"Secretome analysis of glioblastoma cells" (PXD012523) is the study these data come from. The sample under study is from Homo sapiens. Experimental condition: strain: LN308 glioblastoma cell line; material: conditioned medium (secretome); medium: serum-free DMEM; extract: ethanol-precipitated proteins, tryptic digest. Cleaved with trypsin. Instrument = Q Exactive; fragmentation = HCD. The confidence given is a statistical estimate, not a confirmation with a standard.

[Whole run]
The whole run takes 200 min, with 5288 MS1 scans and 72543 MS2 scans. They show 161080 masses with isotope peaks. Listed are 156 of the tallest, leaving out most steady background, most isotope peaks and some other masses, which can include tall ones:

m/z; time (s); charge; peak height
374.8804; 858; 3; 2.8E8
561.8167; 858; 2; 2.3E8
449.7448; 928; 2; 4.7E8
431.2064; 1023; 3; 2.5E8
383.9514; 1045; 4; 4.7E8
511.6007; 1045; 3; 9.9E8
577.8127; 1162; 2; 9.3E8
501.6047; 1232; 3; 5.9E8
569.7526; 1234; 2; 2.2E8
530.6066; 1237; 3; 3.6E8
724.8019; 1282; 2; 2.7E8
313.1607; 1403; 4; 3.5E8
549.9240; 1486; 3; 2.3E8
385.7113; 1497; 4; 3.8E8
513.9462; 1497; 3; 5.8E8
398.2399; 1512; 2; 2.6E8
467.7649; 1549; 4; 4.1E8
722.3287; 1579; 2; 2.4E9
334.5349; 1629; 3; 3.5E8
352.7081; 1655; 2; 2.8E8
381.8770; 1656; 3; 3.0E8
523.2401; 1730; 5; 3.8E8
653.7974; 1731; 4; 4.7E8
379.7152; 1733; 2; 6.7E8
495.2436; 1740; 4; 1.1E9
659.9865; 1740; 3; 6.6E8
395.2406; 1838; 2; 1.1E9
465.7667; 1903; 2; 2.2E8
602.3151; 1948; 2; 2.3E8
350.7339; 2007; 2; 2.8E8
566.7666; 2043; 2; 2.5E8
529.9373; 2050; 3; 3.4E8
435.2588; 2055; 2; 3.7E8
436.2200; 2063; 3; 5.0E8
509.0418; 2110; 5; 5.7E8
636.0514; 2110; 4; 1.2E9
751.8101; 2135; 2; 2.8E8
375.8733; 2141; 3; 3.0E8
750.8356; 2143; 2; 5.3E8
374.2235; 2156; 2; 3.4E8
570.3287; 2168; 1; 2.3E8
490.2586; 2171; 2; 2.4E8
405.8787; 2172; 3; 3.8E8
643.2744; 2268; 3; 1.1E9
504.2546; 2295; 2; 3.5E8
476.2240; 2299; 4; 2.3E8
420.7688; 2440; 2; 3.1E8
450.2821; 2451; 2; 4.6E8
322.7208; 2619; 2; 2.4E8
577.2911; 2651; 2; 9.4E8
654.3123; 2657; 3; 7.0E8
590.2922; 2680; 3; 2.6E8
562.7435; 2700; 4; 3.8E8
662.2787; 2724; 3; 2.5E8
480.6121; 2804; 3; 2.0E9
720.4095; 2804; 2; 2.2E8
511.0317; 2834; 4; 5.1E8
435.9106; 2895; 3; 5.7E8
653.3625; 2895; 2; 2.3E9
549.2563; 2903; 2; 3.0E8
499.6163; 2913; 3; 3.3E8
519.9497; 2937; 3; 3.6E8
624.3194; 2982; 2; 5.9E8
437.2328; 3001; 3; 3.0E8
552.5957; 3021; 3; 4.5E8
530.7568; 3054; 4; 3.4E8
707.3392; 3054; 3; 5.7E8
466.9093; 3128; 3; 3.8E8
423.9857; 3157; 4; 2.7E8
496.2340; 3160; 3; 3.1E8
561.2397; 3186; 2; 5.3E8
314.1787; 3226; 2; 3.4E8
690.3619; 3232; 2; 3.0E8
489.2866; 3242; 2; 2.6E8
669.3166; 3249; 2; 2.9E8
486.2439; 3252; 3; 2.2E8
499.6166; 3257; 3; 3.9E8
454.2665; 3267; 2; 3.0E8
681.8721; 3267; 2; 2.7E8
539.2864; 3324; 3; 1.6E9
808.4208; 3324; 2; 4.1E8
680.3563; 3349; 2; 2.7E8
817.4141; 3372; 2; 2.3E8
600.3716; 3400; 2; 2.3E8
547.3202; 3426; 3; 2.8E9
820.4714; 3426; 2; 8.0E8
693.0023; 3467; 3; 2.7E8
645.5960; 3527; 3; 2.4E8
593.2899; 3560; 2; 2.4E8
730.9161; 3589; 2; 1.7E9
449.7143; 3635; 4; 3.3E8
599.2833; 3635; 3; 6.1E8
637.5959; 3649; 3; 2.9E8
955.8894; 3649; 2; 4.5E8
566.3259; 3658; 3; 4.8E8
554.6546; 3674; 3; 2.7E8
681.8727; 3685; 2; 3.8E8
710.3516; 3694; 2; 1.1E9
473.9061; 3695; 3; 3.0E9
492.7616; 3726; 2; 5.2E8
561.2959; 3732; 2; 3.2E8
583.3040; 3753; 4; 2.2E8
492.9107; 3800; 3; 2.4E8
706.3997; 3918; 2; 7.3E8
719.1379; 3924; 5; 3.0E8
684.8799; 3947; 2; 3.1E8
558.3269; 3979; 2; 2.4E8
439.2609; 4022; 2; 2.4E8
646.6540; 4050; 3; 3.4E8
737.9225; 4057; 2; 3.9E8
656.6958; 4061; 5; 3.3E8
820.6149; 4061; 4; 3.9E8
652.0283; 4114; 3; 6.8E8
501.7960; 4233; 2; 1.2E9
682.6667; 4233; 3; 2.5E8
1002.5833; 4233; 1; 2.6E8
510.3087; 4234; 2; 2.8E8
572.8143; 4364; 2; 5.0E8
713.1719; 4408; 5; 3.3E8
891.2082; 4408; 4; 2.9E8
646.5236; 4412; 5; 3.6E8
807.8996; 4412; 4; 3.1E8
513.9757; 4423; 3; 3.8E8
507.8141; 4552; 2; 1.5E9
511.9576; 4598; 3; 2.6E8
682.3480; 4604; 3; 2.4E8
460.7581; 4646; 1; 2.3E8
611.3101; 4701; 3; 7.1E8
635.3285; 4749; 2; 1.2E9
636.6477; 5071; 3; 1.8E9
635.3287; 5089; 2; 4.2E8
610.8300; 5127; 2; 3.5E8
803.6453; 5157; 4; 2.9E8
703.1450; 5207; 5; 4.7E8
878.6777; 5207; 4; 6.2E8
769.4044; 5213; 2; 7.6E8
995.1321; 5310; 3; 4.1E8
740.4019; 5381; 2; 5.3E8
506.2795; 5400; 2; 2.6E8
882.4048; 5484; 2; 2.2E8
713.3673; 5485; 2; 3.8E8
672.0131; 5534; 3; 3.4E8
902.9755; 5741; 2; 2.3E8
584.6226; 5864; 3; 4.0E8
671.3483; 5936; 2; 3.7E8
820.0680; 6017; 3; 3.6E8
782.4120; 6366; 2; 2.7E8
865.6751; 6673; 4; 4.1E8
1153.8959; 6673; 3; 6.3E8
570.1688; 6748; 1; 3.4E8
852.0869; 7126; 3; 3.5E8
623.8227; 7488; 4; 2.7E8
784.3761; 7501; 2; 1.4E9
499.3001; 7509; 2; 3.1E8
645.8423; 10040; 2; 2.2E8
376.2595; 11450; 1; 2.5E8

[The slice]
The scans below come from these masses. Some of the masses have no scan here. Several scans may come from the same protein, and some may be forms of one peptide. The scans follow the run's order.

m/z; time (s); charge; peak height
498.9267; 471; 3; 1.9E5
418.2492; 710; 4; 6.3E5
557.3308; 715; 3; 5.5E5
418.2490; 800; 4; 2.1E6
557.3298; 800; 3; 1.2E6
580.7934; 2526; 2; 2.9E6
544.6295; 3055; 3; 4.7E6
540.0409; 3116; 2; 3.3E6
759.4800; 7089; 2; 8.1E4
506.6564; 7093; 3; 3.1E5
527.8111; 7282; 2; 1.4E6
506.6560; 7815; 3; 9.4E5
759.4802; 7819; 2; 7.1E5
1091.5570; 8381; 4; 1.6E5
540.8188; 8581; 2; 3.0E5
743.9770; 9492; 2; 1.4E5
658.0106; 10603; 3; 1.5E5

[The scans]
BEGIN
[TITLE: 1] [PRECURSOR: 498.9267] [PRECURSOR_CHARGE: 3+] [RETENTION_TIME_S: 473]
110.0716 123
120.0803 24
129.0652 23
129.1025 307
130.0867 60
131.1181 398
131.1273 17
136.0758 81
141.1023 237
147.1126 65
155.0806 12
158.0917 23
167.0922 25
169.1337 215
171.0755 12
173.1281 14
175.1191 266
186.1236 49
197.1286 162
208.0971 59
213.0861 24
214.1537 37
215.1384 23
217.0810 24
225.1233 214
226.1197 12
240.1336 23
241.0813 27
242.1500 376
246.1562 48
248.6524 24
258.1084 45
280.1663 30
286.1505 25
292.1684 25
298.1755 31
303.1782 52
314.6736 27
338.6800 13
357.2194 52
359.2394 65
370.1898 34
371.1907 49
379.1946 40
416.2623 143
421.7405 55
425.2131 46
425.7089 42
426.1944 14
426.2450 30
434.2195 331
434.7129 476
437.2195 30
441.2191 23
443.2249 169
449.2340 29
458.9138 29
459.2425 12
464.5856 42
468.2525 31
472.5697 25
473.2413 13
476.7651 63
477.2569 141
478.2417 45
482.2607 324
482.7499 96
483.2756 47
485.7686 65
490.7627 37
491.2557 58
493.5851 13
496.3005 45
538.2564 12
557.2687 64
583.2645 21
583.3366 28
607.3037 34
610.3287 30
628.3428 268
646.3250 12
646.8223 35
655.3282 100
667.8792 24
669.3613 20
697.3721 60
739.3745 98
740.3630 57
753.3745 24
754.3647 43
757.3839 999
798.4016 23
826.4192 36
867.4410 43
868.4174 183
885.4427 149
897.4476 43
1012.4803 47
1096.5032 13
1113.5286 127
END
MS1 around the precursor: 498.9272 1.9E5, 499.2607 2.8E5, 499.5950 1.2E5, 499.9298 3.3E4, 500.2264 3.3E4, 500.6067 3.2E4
Matches: no peptide assigned

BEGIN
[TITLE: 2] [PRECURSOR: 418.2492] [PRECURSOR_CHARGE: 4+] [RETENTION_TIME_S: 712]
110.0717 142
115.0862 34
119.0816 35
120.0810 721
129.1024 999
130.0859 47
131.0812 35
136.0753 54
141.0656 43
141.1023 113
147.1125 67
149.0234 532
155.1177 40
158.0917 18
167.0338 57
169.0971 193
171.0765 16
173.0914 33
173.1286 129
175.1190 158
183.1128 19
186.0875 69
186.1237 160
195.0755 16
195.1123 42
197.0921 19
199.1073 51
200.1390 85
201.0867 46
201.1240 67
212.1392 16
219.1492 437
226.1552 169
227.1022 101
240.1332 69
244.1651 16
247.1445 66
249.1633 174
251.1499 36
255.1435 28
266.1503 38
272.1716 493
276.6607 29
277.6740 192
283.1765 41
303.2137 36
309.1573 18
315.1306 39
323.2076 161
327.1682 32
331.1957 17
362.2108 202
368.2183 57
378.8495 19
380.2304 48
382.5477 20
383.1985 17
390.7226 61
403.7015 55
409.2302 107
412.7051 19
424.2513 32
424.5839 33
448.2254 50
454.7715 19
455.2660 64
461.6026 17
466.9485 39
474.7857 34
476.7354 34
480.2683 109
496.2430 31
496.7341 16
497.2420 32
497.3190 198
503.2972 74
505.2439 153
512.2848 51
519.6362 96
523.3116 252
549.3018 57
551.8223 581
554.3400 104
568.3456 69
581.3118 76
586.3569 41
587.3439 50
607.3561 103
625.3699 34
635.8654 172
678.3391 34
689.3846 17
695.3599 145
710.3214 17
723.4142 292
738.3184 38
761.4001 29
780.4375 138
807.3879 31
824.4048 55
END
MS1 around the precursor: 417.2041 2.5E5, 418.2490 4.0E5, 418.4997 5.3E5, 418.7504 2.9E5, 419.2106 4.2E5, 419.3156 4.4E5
Matches:
* LSAKPAPPK[Carbamidomethyl]PEPKPR, probability 45%
* LSAKPAPPKPEPK[Carbamidomethyl]PR, probability 15%
* LSAKPAPPKPE[Carbamidomethyl]PKPR, probability 15%
Protein: High mobility group nucleosome-binding domain-containing protein 3 (HMGN3, Q15651), if the peptide is right
Marked peaks, taking the likeliest candidate: 158.0917 -> y1-NH3, 173.1286 -> a2, 175.1190 -> y1, 183.1128 -> b2-H2O, 201.1240 -> b2, 244.1651 -> a3, 249.1633 -> y4 2+, 255.1435 -> y2-NH3, 266.1503 -> int(PAP), 272.1716 -> y2, 323.2076 -> int(PKP), 362.2108 -> y6 2+, 368.2183 -> y9 3+, 380.2304 -> int(PPK[Carbamidomethyl]), 424.2513 -> b12 3+, 424.5839 -> b12 3+ 13C, 454.7715 -> y7 2+, 466.9485 -> b13 3+, 497.3190 -> y4, 503.2972 -> y8 2+, 519.6362 -> y14 3+, 549.3018 -> int(PEPKP), 551.8223 -> y9 2+, 568.3456 -> b6, 587.3439 -> b11 2+, 635.8654 -> b12 2+, 723.4142 -> y6

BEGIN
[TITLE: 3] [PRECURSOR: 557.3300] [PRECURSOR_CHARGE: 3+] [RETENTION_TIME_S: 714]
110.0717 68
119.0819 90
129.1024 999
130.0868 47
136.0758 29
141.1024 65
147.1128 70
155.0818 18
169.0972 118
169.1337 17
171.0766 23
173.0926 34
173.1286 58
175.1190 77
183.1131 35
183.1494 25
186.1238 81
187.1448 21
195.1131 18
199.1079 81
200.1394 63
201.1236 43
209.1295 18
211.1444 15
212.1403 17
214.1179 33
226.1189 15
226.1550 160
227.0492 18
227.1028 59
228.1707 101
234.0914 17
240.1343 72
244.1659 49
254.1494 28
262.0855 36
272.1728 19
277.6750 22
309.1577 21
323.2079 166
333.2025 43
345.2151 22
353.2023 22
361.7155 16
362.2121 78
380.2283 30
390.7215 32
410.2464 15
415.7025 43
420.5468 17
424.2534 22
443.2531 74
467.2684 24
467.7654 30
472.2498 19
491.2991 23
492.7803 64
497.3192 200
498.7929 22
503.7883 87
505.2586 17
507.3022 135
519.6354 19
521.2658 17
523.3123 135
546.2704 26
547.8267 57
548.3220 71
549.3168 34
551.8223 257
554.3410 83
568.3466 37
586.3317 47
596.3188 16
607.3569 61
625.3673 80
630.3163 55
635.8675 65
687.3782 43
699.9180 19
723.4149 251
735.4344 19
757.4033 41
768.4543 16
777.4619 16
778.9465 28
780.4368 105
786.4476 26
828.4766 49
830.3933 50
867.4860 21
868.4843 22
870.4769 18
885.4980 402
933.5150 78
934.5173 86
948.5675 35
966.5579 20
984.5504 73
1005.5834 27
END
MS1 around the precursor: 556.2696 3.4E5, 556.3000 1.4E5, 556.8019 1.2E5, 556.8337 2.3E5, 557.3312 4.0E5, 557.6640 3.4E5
Matches:
* LSAKPAPPK[Carbamidomethyl]PEPKPR, probability 30%
* LSAK[Carbamidomethyl]PAPPKPEPKPR, probability 25%
* LSAKPAPPKPEPK[Carbamidomethyl]PR, probability 10%
Protein: High mobility group nucleosome-binding domain-containing protein 3 (HMGN3, Q15651), if the peptide is right
Marked peaks, taking the likeliest candidate: 173.1286 -> a2, 175.1190 -> y1, 183.1131 -> b2-H2O, 201.1236 -> b2, 244.1659 -> a3, 254.1494 -> b3-H2O, 272.1728 -> y2, 323.2079 -> int(PKP), 333.2025 -> b7 2+, 353.2023 -> y6-H2O 2+, 362.2121 -> y6 2+, 380.2283 -> int(PPK[Carbamidomethyl]), 497.3192 -> y4, 519.6354 -> y14 3+, 548.3220 -> int(PAPPK[Carbamidomethyl]), 551.8223 -> y9 2+, 568.3466 -> b6, 635.8675 -> b12 2+, 723.4149 -> y6, 735.4344 -> y13 2+, 778.9465 -> y14 2+, 1005.5834 -> y8

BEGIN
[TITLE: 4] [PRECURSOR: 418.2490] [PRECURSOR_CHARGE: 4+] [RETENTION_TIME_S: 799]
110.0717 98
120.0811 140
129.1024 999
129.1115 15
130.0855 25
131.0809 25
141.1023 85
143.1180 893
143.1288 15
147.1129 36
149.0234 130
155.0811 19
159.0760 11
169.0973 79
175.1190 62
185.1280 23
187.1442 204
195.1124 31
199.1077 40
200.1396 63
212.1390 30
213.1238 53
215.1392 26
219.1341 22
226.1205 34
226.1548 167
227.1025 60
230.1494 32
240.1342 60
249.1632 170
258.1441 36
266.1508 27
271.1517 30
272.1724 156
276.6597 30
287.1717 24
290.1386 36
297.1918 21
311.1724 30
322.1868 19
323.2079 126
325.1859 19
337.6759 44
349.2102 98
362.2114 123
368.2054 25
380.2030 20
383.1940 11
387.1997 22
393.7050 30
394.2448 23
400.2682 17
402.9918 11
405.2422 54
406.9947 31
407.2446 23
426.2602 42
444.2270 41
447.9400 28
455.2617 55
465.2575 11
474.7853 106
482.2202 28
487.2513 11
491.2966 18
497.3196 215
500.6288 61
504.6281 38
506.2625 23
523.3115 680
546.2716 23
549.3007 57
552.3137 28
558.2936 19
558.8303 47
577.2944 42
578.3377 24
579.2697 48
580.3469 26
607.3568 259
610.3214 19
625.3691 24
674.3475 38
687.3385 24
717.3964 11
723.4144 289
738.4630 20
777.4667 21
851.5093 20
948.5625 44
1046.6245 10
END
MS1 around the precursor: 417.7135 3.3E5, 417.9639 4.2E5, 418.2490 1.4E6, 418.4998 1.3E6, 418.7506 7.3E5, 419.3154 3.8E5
Matches:
* [Carbamidomethyl]-LSAKPAPPKPEPKPR, probability 80%
Protein: High mobility group nucleosome-binding domain-containing protein 3 (HMGN3, Q15651), if the peptide is right
Marked peaks: 131.0809 -> int(SA-CO), 141.1023 -> int(PA-CO), 143.1180 -> a1, 159.0760 -> int(SA), 169.0973 -> int(PA), 175.1190 -> y1, 195.1124 -> int(PP), 199.1077 -> int(PE-CO), 200.1396 -> int(AK), 226.1548 -> int(KP), 227.1025 -> int(PE), 230.1494 -> a2, 240.1342 -> b2-H2O, 249.1632 -> y4 2+, 258.1441 -> b2, 266.1508 -> int(PAP), 272.1724 -> y2, 287.1717 -> int(SAK), 297.1918 -> int(AKP), 311.1724 -> b3-H2O, 323.2079 -> int(PPK), 349.2102 -> y9 3+, 362.2114 -> y6 2+, 394.2448 -> int(KPAP), 400.2682 -> y3, 405.2422 -> y11 3+, 426.2602 -> y7 2+, 447.9400 -> y12 3+, 474.7853 -> y8 2+, 491.2966 -> int(PAPPK), 497.3196 -> y4, 500.6288 -> y14 3+, 523.3115 -> y9 2+, 549.3007 -> int(PPKPE), 558.8303 -> y10 2+, 607.3568 -> y11 2+, 625.3691 -> b6, 723.4144 -> y6, 851.5093 -> y7, 948.5625 -> y8

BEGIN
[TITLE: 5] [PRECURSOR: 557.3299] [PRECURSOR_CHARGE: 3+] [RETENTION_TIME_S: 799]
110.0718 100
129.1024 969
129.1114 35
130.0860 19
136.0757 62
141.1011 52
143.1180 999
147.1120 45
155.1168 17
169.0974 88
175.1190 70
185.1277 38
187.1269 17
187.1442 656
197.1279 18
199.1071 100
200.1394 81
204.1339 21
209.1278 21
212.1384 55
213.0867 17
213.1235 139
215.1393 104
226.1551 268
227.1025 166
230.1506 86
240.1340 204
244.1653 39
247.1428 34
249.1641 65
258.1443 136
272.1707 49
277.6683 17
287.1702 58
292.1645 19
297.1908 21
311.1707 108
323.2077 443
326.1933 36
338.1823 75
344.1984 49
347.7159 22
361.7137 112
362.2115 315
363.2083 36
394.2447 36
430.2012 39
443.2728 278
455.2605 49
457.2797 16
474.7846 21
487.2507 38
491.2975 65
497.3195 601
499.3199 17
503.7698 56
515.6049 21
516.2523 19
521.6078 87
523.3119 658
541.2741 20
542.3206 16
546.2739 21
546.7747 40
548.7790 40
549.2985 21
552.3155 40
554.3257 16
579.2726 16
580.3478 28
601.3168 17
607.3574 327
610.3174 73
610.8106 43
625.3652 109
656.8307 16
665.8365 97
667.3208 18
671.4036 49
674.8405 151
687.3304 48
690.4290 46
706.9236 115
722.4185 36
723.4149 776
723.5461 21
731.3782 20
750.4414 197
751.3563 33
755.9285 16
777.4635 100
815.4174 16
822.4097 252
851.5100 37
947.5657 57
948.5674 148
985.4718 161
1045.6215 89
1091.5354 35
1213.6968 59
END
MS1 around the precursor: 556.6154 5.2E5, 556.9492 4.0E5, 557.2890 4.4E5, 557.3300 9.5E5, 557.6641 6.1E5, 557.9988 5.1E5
Matches:
* [Carbamidomethyl]-LSAKPAPPKPEPKPR, probability 75%
Protein: High mobility group nucleosome-binding domain-containing protein 3 (HMGN3, Q15651), if the peptide is right
Marked peaks: 141.1011 -> int(PA-CO), 143.1180 -> a1, 169.0974 -> int(PA), 175.1190 -> y1, 199.1071 -> int(PE-CO), 200.1394 -> int(AK), 226.1551 -> int(KP), 227.1025 -> int(PE), 230.1506 -> a2, 240.1340 -> b2-H2O, 249.1641 -> y4 2+, 258.1443 -> b2, 272.1707 -> y2, 277.6683 -> b5 2+, 287.1702 -> int(SAK), 297.1908 -> int(AKP), 311.1707 -> b3-H2O, 323.2077 -> int(PPK), 361.7137 -> b7 2+, 362.2115 -> y6 2+, 394.2447 -> int(KPAP), 457.2797 -> b4, 474.7846 -> y8 2+, 491.2975 -> int(PAPPK), 497.3195 -> y4, 523.3119 -> y9 2+, 554.3257 -> b5, 607.3574 -> y11 2+, 625.3652 -> b6, 671.4036 -> y12 2+, 706.9236 -> y13 2+, 722.4185 -> b7, 723.4149 -> y6, 750.4414 -> y14 2+, 851.5100 -> y7, 947.5657 -> b9, 948.5674 -> y8, 1045.6215 -> y9, 1213.6968 -> y11

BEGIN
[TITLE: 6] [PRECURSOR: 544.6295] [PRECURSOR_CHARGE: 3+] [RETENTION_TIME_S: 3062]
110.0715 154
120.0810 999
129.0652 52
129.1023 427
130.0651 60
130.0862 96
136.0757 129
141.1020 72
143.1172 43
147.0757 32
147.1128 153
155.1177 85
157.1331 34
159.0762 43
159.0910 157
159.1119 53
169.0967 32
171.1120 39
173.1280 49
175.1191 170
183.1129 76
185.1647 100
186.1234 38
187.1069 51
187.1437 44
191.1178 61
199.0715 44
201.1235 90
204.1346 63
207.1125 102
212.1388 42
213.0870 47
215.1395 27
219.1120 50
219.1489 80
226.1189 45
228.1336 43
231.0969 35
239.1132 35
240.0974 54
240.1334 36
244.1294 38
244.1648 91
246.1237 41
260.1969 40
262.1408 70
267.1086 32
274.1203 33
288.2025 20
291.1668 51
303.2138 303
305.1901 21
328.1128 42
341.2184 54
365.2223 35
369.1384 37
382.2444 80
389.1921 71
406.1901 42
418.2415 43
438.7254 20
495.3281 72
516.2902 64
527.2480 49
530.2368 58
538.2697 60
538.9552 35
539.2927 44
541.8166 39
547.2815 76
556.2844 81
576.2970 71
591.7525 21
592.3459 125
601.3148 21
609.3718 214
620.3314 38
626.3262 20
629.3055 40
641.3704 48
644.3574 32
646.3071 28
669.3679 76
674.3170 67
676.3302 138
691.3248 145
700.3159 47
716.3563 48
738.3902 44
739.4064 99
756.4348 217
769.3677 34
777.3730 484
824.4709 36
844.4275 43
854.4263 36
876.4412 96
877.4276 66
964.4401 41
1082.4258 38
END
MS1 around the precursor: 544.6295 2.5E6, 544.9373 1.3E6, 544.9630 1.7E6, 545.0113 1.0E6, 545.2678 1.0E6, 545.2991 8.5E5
Matches: no peptide assigned

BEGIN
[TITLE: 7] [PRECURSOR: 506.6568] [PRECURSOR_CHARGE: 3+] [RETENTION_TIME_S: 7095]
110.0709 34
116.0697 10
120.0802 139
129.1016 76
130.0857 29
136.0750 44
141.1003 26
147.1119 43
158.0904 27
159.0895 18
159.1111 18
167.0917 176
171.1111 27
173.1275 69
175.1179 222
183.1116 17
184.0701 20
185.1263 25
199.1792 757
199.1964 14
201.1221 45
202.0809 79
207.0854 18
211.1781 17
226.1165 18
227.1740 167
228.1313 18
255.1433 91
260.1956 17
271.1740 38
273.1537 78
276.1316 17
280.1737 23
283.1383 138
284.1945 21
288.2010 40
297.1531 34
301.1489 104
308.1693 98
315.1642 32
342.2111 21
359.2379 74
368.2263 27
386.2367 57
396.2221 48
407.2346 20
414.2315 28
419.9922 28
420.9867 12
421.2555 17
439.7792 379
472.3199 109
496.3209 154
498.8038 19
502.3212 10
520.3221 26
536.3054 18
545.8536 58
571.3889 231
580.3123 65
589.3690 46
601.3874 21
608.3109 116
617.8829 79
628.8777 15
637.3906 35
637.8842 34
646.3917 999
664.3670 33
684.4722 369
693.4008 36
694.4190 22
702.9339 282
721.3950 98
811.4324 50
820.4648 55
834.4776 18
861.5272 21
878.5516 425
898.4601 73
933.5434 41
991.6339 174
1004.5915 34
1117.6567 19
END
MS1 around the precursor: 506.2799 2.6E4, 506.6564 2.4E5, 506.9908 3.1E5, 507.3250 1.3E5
Matches:
* ILGGSVLH[Carbamidomethyl]LVLALR, probability 90%
Protein: Ubiquitin-like protein NEDD8 (NEDD8, Q15843)
Marked peaks: 110.0709 -> immonium H, 158.0904 -> y1-NH3, 171.1111 -> int(LG), 175.1179 -> y1, 184.0701 -> int(GGS-H2O), 185.1263 -> int(LA), 199.1792 -> a2, 202.0809 -> int(GGS), 227.1740 -> b2, 228.1313 -> int(LGG), 271.1740 -> y2-NH3, 280.1737 -> int(LH[Carbamidomethyl]-CO), 284.1945 -> b3, 288.2010 -> y2, 301.1489 -> int(GGSV), 308.1693 -> int(LH[Carbamidomethyl]), 315.1642 -> int(LGGS), 342.2111 -> y3-NH3, 359.2379 -> y3, 407.2346 -> int(VLH[Carbamidomethyl]), 421.2555 -> int(LH[Carbamidomethyl]L), 439.7792 -> y7 2+, 472.3199 -> y4, 496.3209 -> y8 2+, 520.3221 -> int(VLH[Carbamidomethyl]L), 545.8536 -> y9 2+, 571.3889 -> y5, 589.3690 -> y10 2+, 617.8829 -> y11 2+, 637.3906 -> y12-H2O 2+, 637.8842 -> y12-NH3 2+, 646.3917 -> y12 2+, 684.4722 -> y6, 694.4190 -> y13-NH3 2+, 702.9339 -> y13 2+, 834.4776 -> b8, 861.5272 -> y7-NH3, 878.5516 -> y7, 991.6339 -> y8

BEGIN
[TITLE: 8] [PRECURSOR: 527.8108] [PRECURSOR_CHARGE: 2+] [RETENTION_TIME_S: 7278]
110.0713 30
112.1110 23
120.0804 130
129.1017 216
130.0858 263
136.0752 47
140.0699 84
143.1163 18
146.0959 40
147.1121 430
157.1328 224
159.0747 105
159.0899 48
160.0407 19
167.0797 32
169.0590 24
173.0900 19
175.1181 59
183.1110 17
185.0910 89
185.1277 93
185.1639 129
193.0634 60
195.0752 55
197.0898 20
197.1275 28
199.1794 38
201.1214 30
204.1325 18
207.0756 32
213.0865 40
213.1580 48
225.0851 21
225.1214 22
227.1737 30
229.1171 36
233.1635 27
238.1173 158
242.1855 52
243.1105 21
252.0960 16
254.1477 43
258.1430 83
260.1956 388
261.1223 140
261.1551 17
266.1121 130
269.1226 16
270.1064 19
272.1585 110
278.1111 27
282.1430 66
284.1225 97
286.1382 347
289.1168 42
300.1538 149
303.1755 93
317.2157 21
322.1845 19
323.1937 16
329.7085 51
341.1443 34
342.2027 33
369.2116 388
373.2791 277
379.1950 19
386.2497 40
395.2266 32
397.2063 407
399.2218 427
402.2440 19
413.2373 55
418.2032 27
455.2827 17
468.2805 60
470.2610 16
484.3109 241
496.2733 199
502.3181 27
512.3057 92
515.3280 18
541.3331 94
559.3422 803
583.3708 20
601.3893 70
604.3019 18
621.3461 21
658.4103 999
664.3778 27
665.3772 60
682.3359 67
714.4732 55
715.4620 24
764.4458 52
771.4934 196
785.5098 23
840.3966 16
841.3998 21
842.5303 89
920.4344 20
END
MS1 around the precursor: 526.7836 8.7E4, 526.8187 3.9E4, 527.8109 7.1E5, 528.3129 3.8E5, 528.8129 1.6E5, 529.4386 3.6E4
Matches:
* LADVPGEILK, probability 99%
Protein: DNA mismatch repair protein Msh3 (MSH3, P20585)
Marked peaks: 129.1017 -> y1-H2O, 130.0858 -> y1-NH3, 147.1121 -> y1, 157.1328 -> a2, 185.1277 -> b2, 242.1855 -> y2-H2O, 254.1477 -> int(VPG), 260.1956 -> y2, 266.1121 -> int(PGE-H2O), 272.1585 -> a3, 282.1430 -> b3-H2O, 284.1225 -> int(PGE), 286.1382 -> int(ADV), 300.1538 -> b3, 373.2791 -> y3, 397.2063 -> int(PGEI), 399.2218 -> b4, 413.2373 -> int(GEIL), 468.2805 -> a5, 484.3109 -> y4-H2O, 496.2733 -> b5, 502.3181 -> y4, 541.3331 -> y5-H2O, 559.3422 -> y5, 682.3359 -> b7

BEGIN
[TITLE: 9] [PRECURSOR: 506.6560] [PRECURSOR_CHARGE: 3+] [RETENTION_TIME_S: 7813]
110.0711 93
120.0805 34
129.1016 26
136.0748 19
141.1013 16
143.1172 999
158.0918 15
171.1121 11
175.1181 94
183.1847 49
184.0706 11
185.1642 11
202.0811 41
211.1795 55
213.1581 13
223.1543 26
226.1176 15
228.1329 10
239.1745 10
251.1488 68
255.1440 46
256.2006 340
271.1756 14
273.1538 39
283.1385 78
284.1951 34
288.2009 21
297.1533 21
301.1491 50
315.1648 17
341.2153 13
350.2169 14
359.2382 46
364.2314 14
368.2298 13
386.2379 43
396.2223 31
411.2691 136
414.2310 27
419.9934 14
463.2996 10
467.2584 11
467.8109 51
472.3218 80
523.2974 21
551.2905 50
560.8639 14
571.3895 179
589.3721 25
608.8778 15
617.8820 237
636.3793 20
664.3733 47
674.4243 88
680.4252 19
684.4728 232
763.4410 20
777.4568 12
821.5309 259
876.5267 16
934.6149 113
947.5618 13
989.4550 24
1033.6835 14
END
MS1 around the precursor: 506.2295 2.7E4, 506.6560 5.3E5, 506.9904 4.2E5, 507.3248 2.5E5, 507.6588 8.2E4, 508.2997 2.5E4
Same precursor as scan 7, but 12 min later. A modification may sit on another residue here, which would move the fragments between the two sites. Recurring here: that scan's y1, y2, y3, y4, y5 and y6.
Matches:
* [Carbamidomethyl]-ILGGSVLHLVLALR, probability 90%
Protein: Ubiquitin-like protein NEDD8 (NEDD8, Q15843)
Marked peaks: 110.0711 -> immonium H, 143.1172 -> a1, 158.0918 -> y1-NH3, 171.1121 -> b1, 175.1181 -> y1, 184.0706 -> int(GGS-H2O), 185.1642 -> int(VL-CO), 202.0811 -> int(GGS), 213.1581 -> int(VL), 223.1543 -> int(LH-CO), 228.1329 -> int(LGG), 251.1488 -> int(LH), 256.2006 -> a2, 271.1756 -> y2-NH3, 284.1951 -> b2, 288.2009 -> y2, 301.1491 -> int(GGSV), 315.1648 -> int(LGGS), 341.2153 -> b3, 350.2169 -> int(VLH), 359.2382 -> y3, 364.2314 -> int(LHL), 411.2691 -> y7 2+, 463.2996 -> int(VLHL), 467.2584 -> b5-H2O, 467.8109 -> y8 2+, 472.3218 -> y4, 560.8639 -> y10 2+, 571.3895 -> y5, 589.3721 -> y11 2+, 608.8778 -> y12-H2O 2+, 617.8820 -> y12 2+, 674.4243 -> y13 2+, 684.4728 -> y6, 821.5309 -> y7, 934.6149 -> y8, 947.5618 -> b9, 1033.6835 -> y9

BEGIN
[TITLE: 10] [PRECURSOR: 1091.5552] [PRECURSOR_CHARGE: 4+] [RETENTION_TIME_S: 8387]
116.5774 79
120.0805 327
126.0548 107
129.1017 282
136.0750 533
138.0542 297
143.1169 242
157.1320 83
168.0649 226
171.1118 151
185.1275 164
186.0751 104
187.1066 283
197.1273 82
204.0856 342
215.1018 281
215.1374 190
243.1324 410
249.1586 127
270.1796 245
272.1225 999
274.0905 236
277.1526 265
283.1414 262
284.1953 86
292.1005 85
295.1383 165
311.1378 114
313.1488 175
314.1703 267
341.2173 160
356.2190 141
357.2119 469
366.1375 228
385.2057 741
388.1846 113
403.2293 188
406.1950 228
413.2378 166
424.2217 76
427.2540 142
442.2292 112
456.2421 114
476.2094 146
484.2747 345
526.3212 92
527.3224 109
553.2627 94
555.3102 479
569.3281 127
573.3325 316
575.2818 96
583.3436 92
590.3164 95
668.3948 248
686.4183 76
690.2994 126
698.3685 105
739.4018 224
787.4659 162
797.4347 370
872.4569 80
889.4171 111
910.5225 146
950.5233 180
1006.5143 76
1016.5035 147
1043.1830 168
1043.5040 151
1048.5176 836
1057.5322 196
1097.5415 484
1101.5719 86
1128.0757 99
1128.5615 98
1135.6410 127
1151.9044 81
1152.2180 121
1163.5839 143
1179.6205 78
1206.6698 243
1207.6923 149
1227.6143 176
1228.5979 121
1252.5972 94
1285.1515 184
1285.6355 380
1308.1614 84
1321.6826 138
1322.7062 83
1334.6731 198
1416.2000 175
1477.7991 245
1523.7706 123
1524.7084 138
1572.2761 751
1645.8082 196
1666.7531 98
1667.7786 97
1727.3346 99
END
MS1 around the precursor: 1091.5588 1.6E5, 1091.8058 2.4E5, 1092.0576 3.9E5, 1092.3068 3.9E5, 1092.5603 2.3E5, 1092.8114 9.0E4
Matches:
* DVGIVALEIYFPSQYVDQAELEKYDGVDAGKYTIGLGQAK, probability 99%
Protein: Hydroxymethylglutaryl-CoA synthase, cytoplasmic (HMGCS1, Q01581)
Marked peaks: 120.0805 -> immonium F, 129.1017 -> y1-H2O, 136.0750 -> immonium Y, 143.1169 -> int(GI-CO), 157.1320 -> int(AL-CO), 171.1118 -> int(GI), 185.1275 -> int(AL), 187.1066 -> a2, 197.1273 -> int(TI-H2O), 215.1018 -> b2, 215.1374 -> int(TI), 243.1324 -> int(LE), 249.1586 -> int(IY-CO), 270.1796 -> int(VGI), 272.1225 -> b3, 277.1526 -> int(IY), 283.1414 -> int(YF-CO), 284.1953 -> int(IVA), 295.1383 -> int(PSQ-H2O), 311.1378 -> int(YF), 313.1488 -> int(PSQ), 314.1703 -> int(ALE), 341.2173 -> int(GIVA), 356.2190 -> int(LEI), 357.2119 -> a4, 385.2057 -> b4, 388.1846 -> int(EIY-H2O), 403.2293 -> y4, 406.1950 -> int(EIY), 413.2378 -> int(VALE), 424.2217 -> int(IYF), 427.2540 -> int(ALEI), 442.2292 -> int(QAEL), 476.2094 -> int(PSQY), 484.2747 -> b5, 553.2627 -> int(EIYF), 555.3102 -> b6, 573.3325 -> y6, 575.2818 -> int(PSQYV), 668.3948 -> b7, 686.4183 -> y7, 739.4018 -> y15 2+, 787.4659 -> y8, 797.4347 -> b8, 910.5225 -> b9, 950.5233 -> y9, 1048.5176 -> y29 3+, 1097.5415 -> y30 3+, 1128.0757 -> y21 2+, 1135.6410 -> y11, 1151.9044 -> y31 3+, 1163.5839 -> y22 2+, 1206.6698 -> y12, 1227.6143 -> y23 2+, 1285.1515 -> y24 2+, 1334.6731 -> y25 2+, 1416.2000 -> y26 2+, 1477.7991 -> y15, 1572.2761 -> y29 2+, 1645.8082 -> y30 2+, 1727.3346 -> y31 2+

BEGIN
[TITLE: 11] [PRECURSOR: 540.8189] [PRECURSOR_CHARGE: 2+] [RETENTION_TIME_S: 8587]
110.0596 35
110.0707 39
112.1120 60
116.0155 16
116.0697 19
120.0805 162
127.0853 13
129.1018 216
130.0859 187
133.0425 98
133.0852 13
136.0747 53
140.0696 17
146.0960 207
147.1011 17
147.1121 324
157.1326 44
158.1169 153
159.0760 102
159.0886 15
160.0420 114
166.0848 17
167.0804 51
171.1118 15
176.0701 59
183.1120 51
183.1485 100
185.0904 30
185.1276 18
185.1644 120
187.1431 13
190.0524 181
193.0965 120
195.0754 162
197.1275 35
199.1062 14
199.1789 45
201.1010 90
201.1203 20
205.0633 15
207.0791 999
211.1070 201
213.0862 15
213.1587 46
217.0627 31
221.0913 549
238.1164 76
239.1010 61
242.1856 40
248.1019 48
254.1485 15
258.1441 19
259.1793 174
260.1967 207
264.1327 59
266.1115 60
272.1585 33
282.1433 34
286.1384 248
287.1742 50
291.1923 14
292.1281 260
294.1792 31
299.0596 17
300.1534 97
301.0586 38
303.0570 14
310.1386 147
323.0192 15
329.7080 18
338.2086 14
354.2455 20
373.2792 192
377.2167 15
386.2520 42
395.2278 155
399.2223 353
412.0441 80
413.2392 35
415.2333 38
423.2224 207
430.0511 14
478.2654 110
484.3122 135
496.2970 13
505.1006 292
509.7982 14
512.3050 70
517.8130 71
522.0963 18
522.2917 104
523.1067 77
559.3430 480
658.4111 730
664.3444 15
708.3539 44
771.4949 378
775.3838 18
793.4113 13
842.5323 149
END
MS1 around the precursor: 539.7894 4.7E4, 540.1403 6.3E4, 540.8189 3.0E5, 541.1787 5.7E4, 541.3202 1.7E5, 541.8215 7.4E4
Matches: unknown

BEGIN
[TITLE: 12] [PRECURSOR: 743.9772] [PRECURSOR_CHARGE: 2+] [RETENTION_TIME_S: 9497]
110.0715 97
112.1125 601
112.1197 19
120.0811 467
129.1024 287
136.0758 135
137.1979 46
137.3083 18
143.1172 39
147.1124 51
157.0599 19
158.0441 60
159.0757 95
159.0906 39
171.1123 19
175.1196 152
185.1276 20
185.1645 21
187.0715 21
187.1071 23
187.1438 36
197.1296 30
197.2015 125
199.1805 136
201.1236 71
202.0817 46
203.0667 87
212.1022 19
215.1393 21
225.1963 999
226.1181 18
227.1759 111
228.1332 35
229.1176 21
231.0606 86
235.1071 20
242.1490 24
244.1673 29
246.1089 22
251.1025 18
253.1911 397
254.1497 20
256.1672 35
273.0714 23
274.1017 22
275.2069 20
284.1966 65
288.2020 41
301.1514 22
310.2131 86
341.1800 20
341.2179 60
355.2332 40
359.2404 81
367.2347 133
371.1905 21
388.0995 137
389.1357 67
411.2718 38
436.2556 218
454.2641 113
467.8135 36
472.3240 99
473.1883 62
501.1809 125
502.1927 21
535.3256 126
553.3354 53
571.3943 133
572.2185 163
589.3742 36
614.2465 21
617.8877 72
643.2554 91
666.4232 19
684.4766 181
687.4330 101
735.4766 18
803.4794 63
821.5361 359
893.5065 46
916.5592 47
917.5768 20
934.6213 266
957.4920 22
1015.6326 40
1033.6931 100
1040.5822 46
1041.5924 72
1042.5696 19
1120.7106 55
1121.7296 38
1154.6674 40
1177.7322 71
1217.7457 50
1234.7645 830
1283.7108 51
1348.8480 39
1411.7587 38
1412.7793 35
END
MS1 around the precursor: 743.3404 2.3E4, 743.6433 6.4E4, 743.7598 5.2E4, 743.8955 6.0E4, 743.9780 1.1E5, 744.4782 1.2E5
Matches:
* [Delta:H(2)C(2)]-ILGGSVLHLVLALR, probability 40%
Protein: Ubiquitin-like protein NEDD8 (NEDD8, Q15843), if the peptide is right
Marked peaks: 110.0715 -> immonium H, 112.1125 -> a1, 143.1172 -> int(LG-CO), 171.1123 -> int(LG), 175.1196 -> y1, 185.1276 -> int(LA), 187.1071 -> int(SV), 202.0817 -> int(GGS), 225.1963 -> a2, 228.1332 -> int(LGG), 253.1911 -> b2, 284.1966 -> int(VLA), 288.2020 -> y2, 301.1514 -> int(GGSV), 310.2131 -> b3, 359.2404 -> y3, 367.2347 -> b4, 411.2718 -> y7 2+, 436.2556 -> b5-H2O, 454.2641 -> b5, 467.8135 -> y8 2+, 472.3240 -> y4, 535.3256 -> b6-H2O, 553.3354 -> b6, 571.3943 -> y5, 589.3742 -> y11 2+, 617.8877 -> y12 2+, 666.4232 -> b7, 684.4766 -> y6, 803.4794 -> b8, 821.5361 -> y7, 916.5592 -> b9, 934.6213 -> y8, 1015.6326 -> b10, 1033.6931 -> y9, 1177.7322 -> y11, 1217.7457 -> y12-NH3, 1234.7645 -> y12

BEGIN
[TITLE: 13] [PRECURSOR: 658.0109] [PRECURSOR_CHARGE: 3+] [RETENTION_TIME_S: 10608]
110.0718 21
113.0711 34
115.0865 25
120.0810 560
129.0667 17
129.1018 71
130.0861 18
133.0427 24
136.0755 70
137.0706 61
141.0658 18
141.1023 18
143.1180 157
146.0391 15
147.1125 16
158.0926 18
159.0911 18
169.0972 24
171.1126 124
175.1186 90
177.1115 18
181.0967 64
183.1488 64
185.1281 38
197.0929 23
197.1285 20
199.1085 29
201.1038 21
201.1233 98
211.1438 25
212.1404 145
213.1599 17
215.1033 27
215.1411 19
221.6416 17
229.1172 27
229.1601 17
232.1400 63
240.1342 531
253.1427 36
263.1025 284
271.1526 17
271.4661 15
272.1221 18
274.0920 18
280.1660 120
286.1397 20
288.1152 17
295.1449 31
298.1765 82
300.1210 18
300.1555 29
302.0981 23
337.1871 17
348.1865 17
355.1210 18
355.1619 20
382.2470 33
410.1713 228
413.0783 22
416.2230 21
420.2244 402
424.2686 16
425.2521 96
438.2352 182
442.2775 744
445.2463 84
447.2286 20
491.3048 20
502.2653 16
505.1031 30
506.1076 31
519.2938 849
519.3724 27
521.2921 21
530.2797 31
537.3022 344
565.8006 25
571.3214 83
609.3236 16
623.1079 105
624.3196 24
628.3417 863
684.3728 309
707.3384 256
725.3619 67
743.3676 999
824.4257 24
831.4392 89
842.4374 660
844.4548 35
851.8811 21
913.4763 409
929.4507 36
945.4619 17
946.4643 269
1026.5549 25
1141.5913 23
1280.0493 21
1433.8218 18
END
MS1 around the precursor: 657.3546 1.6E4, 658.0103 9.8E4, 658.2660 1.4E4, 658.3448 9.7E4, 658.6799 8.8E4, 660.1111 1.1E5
Matches: none found

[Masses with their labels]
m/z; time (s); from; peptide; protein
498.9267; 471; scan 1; unassigned; -
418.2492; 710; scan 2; LSAKPAPPK[Carbamidomethyl]PEPKPR (only a guess); HMGN3, if the peptide is right
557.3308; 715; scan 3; LSAKPAPPK[Carbamidomethyl]PEPKPR (only a guess); HMGN3, if the peptide is right
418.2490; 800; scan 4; [Carbamidomethyl]-LSAKPAPPKPEPKPR (uncertain); HMGN3, if the peptide is right
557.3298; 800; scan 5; [Carbamidomethyl]-LSAKPAPPKPEPKPR (uncertain); HMGN3, if the peptide is right
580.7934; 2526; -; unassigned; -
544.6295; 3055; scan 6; unassigned; -
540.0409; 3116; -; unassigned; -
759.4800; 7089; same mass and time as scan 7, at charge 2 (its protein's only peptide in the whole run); ILGGSVLH[Carbamidomethyl]LVLALR; NEDD8 (rests on one peptide)
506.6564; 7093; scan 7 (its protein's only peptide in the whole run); ILGGSVLH[Carbamidomethyl]LVLALR; NEDD8 (rests on one peptide)
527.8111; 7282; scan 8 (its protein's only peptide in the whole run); LADVPGEILK; MSH3 (rests on one peptide)
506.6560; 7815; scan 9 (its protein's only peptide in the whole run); [Carbamidomethyl]-ILGGSVLHLVLALR; NEDD8 (rests on one peptide)
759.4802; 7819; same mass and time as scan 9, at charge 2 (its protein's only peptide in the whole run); [Carbamidomethyl]-ILGGSVLHLVLALR; NEDD8 (rests on one peptide)
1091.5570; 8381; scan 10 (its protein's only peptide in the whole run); DVGIVALEIYFPSQYVDQAELEKYDGVDAGKYTIGLGQAK; HMGCS1 (rests on one peptide)
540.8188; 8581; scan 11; unassigned; -
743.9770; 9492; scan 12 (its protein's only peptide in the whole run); [Delta:H(2)C(2)]-ILGGSVLHLVLALR (only a guess); NEDD8, if the peptide is right (rests on one peptide)
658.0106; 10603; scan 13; unassigned; -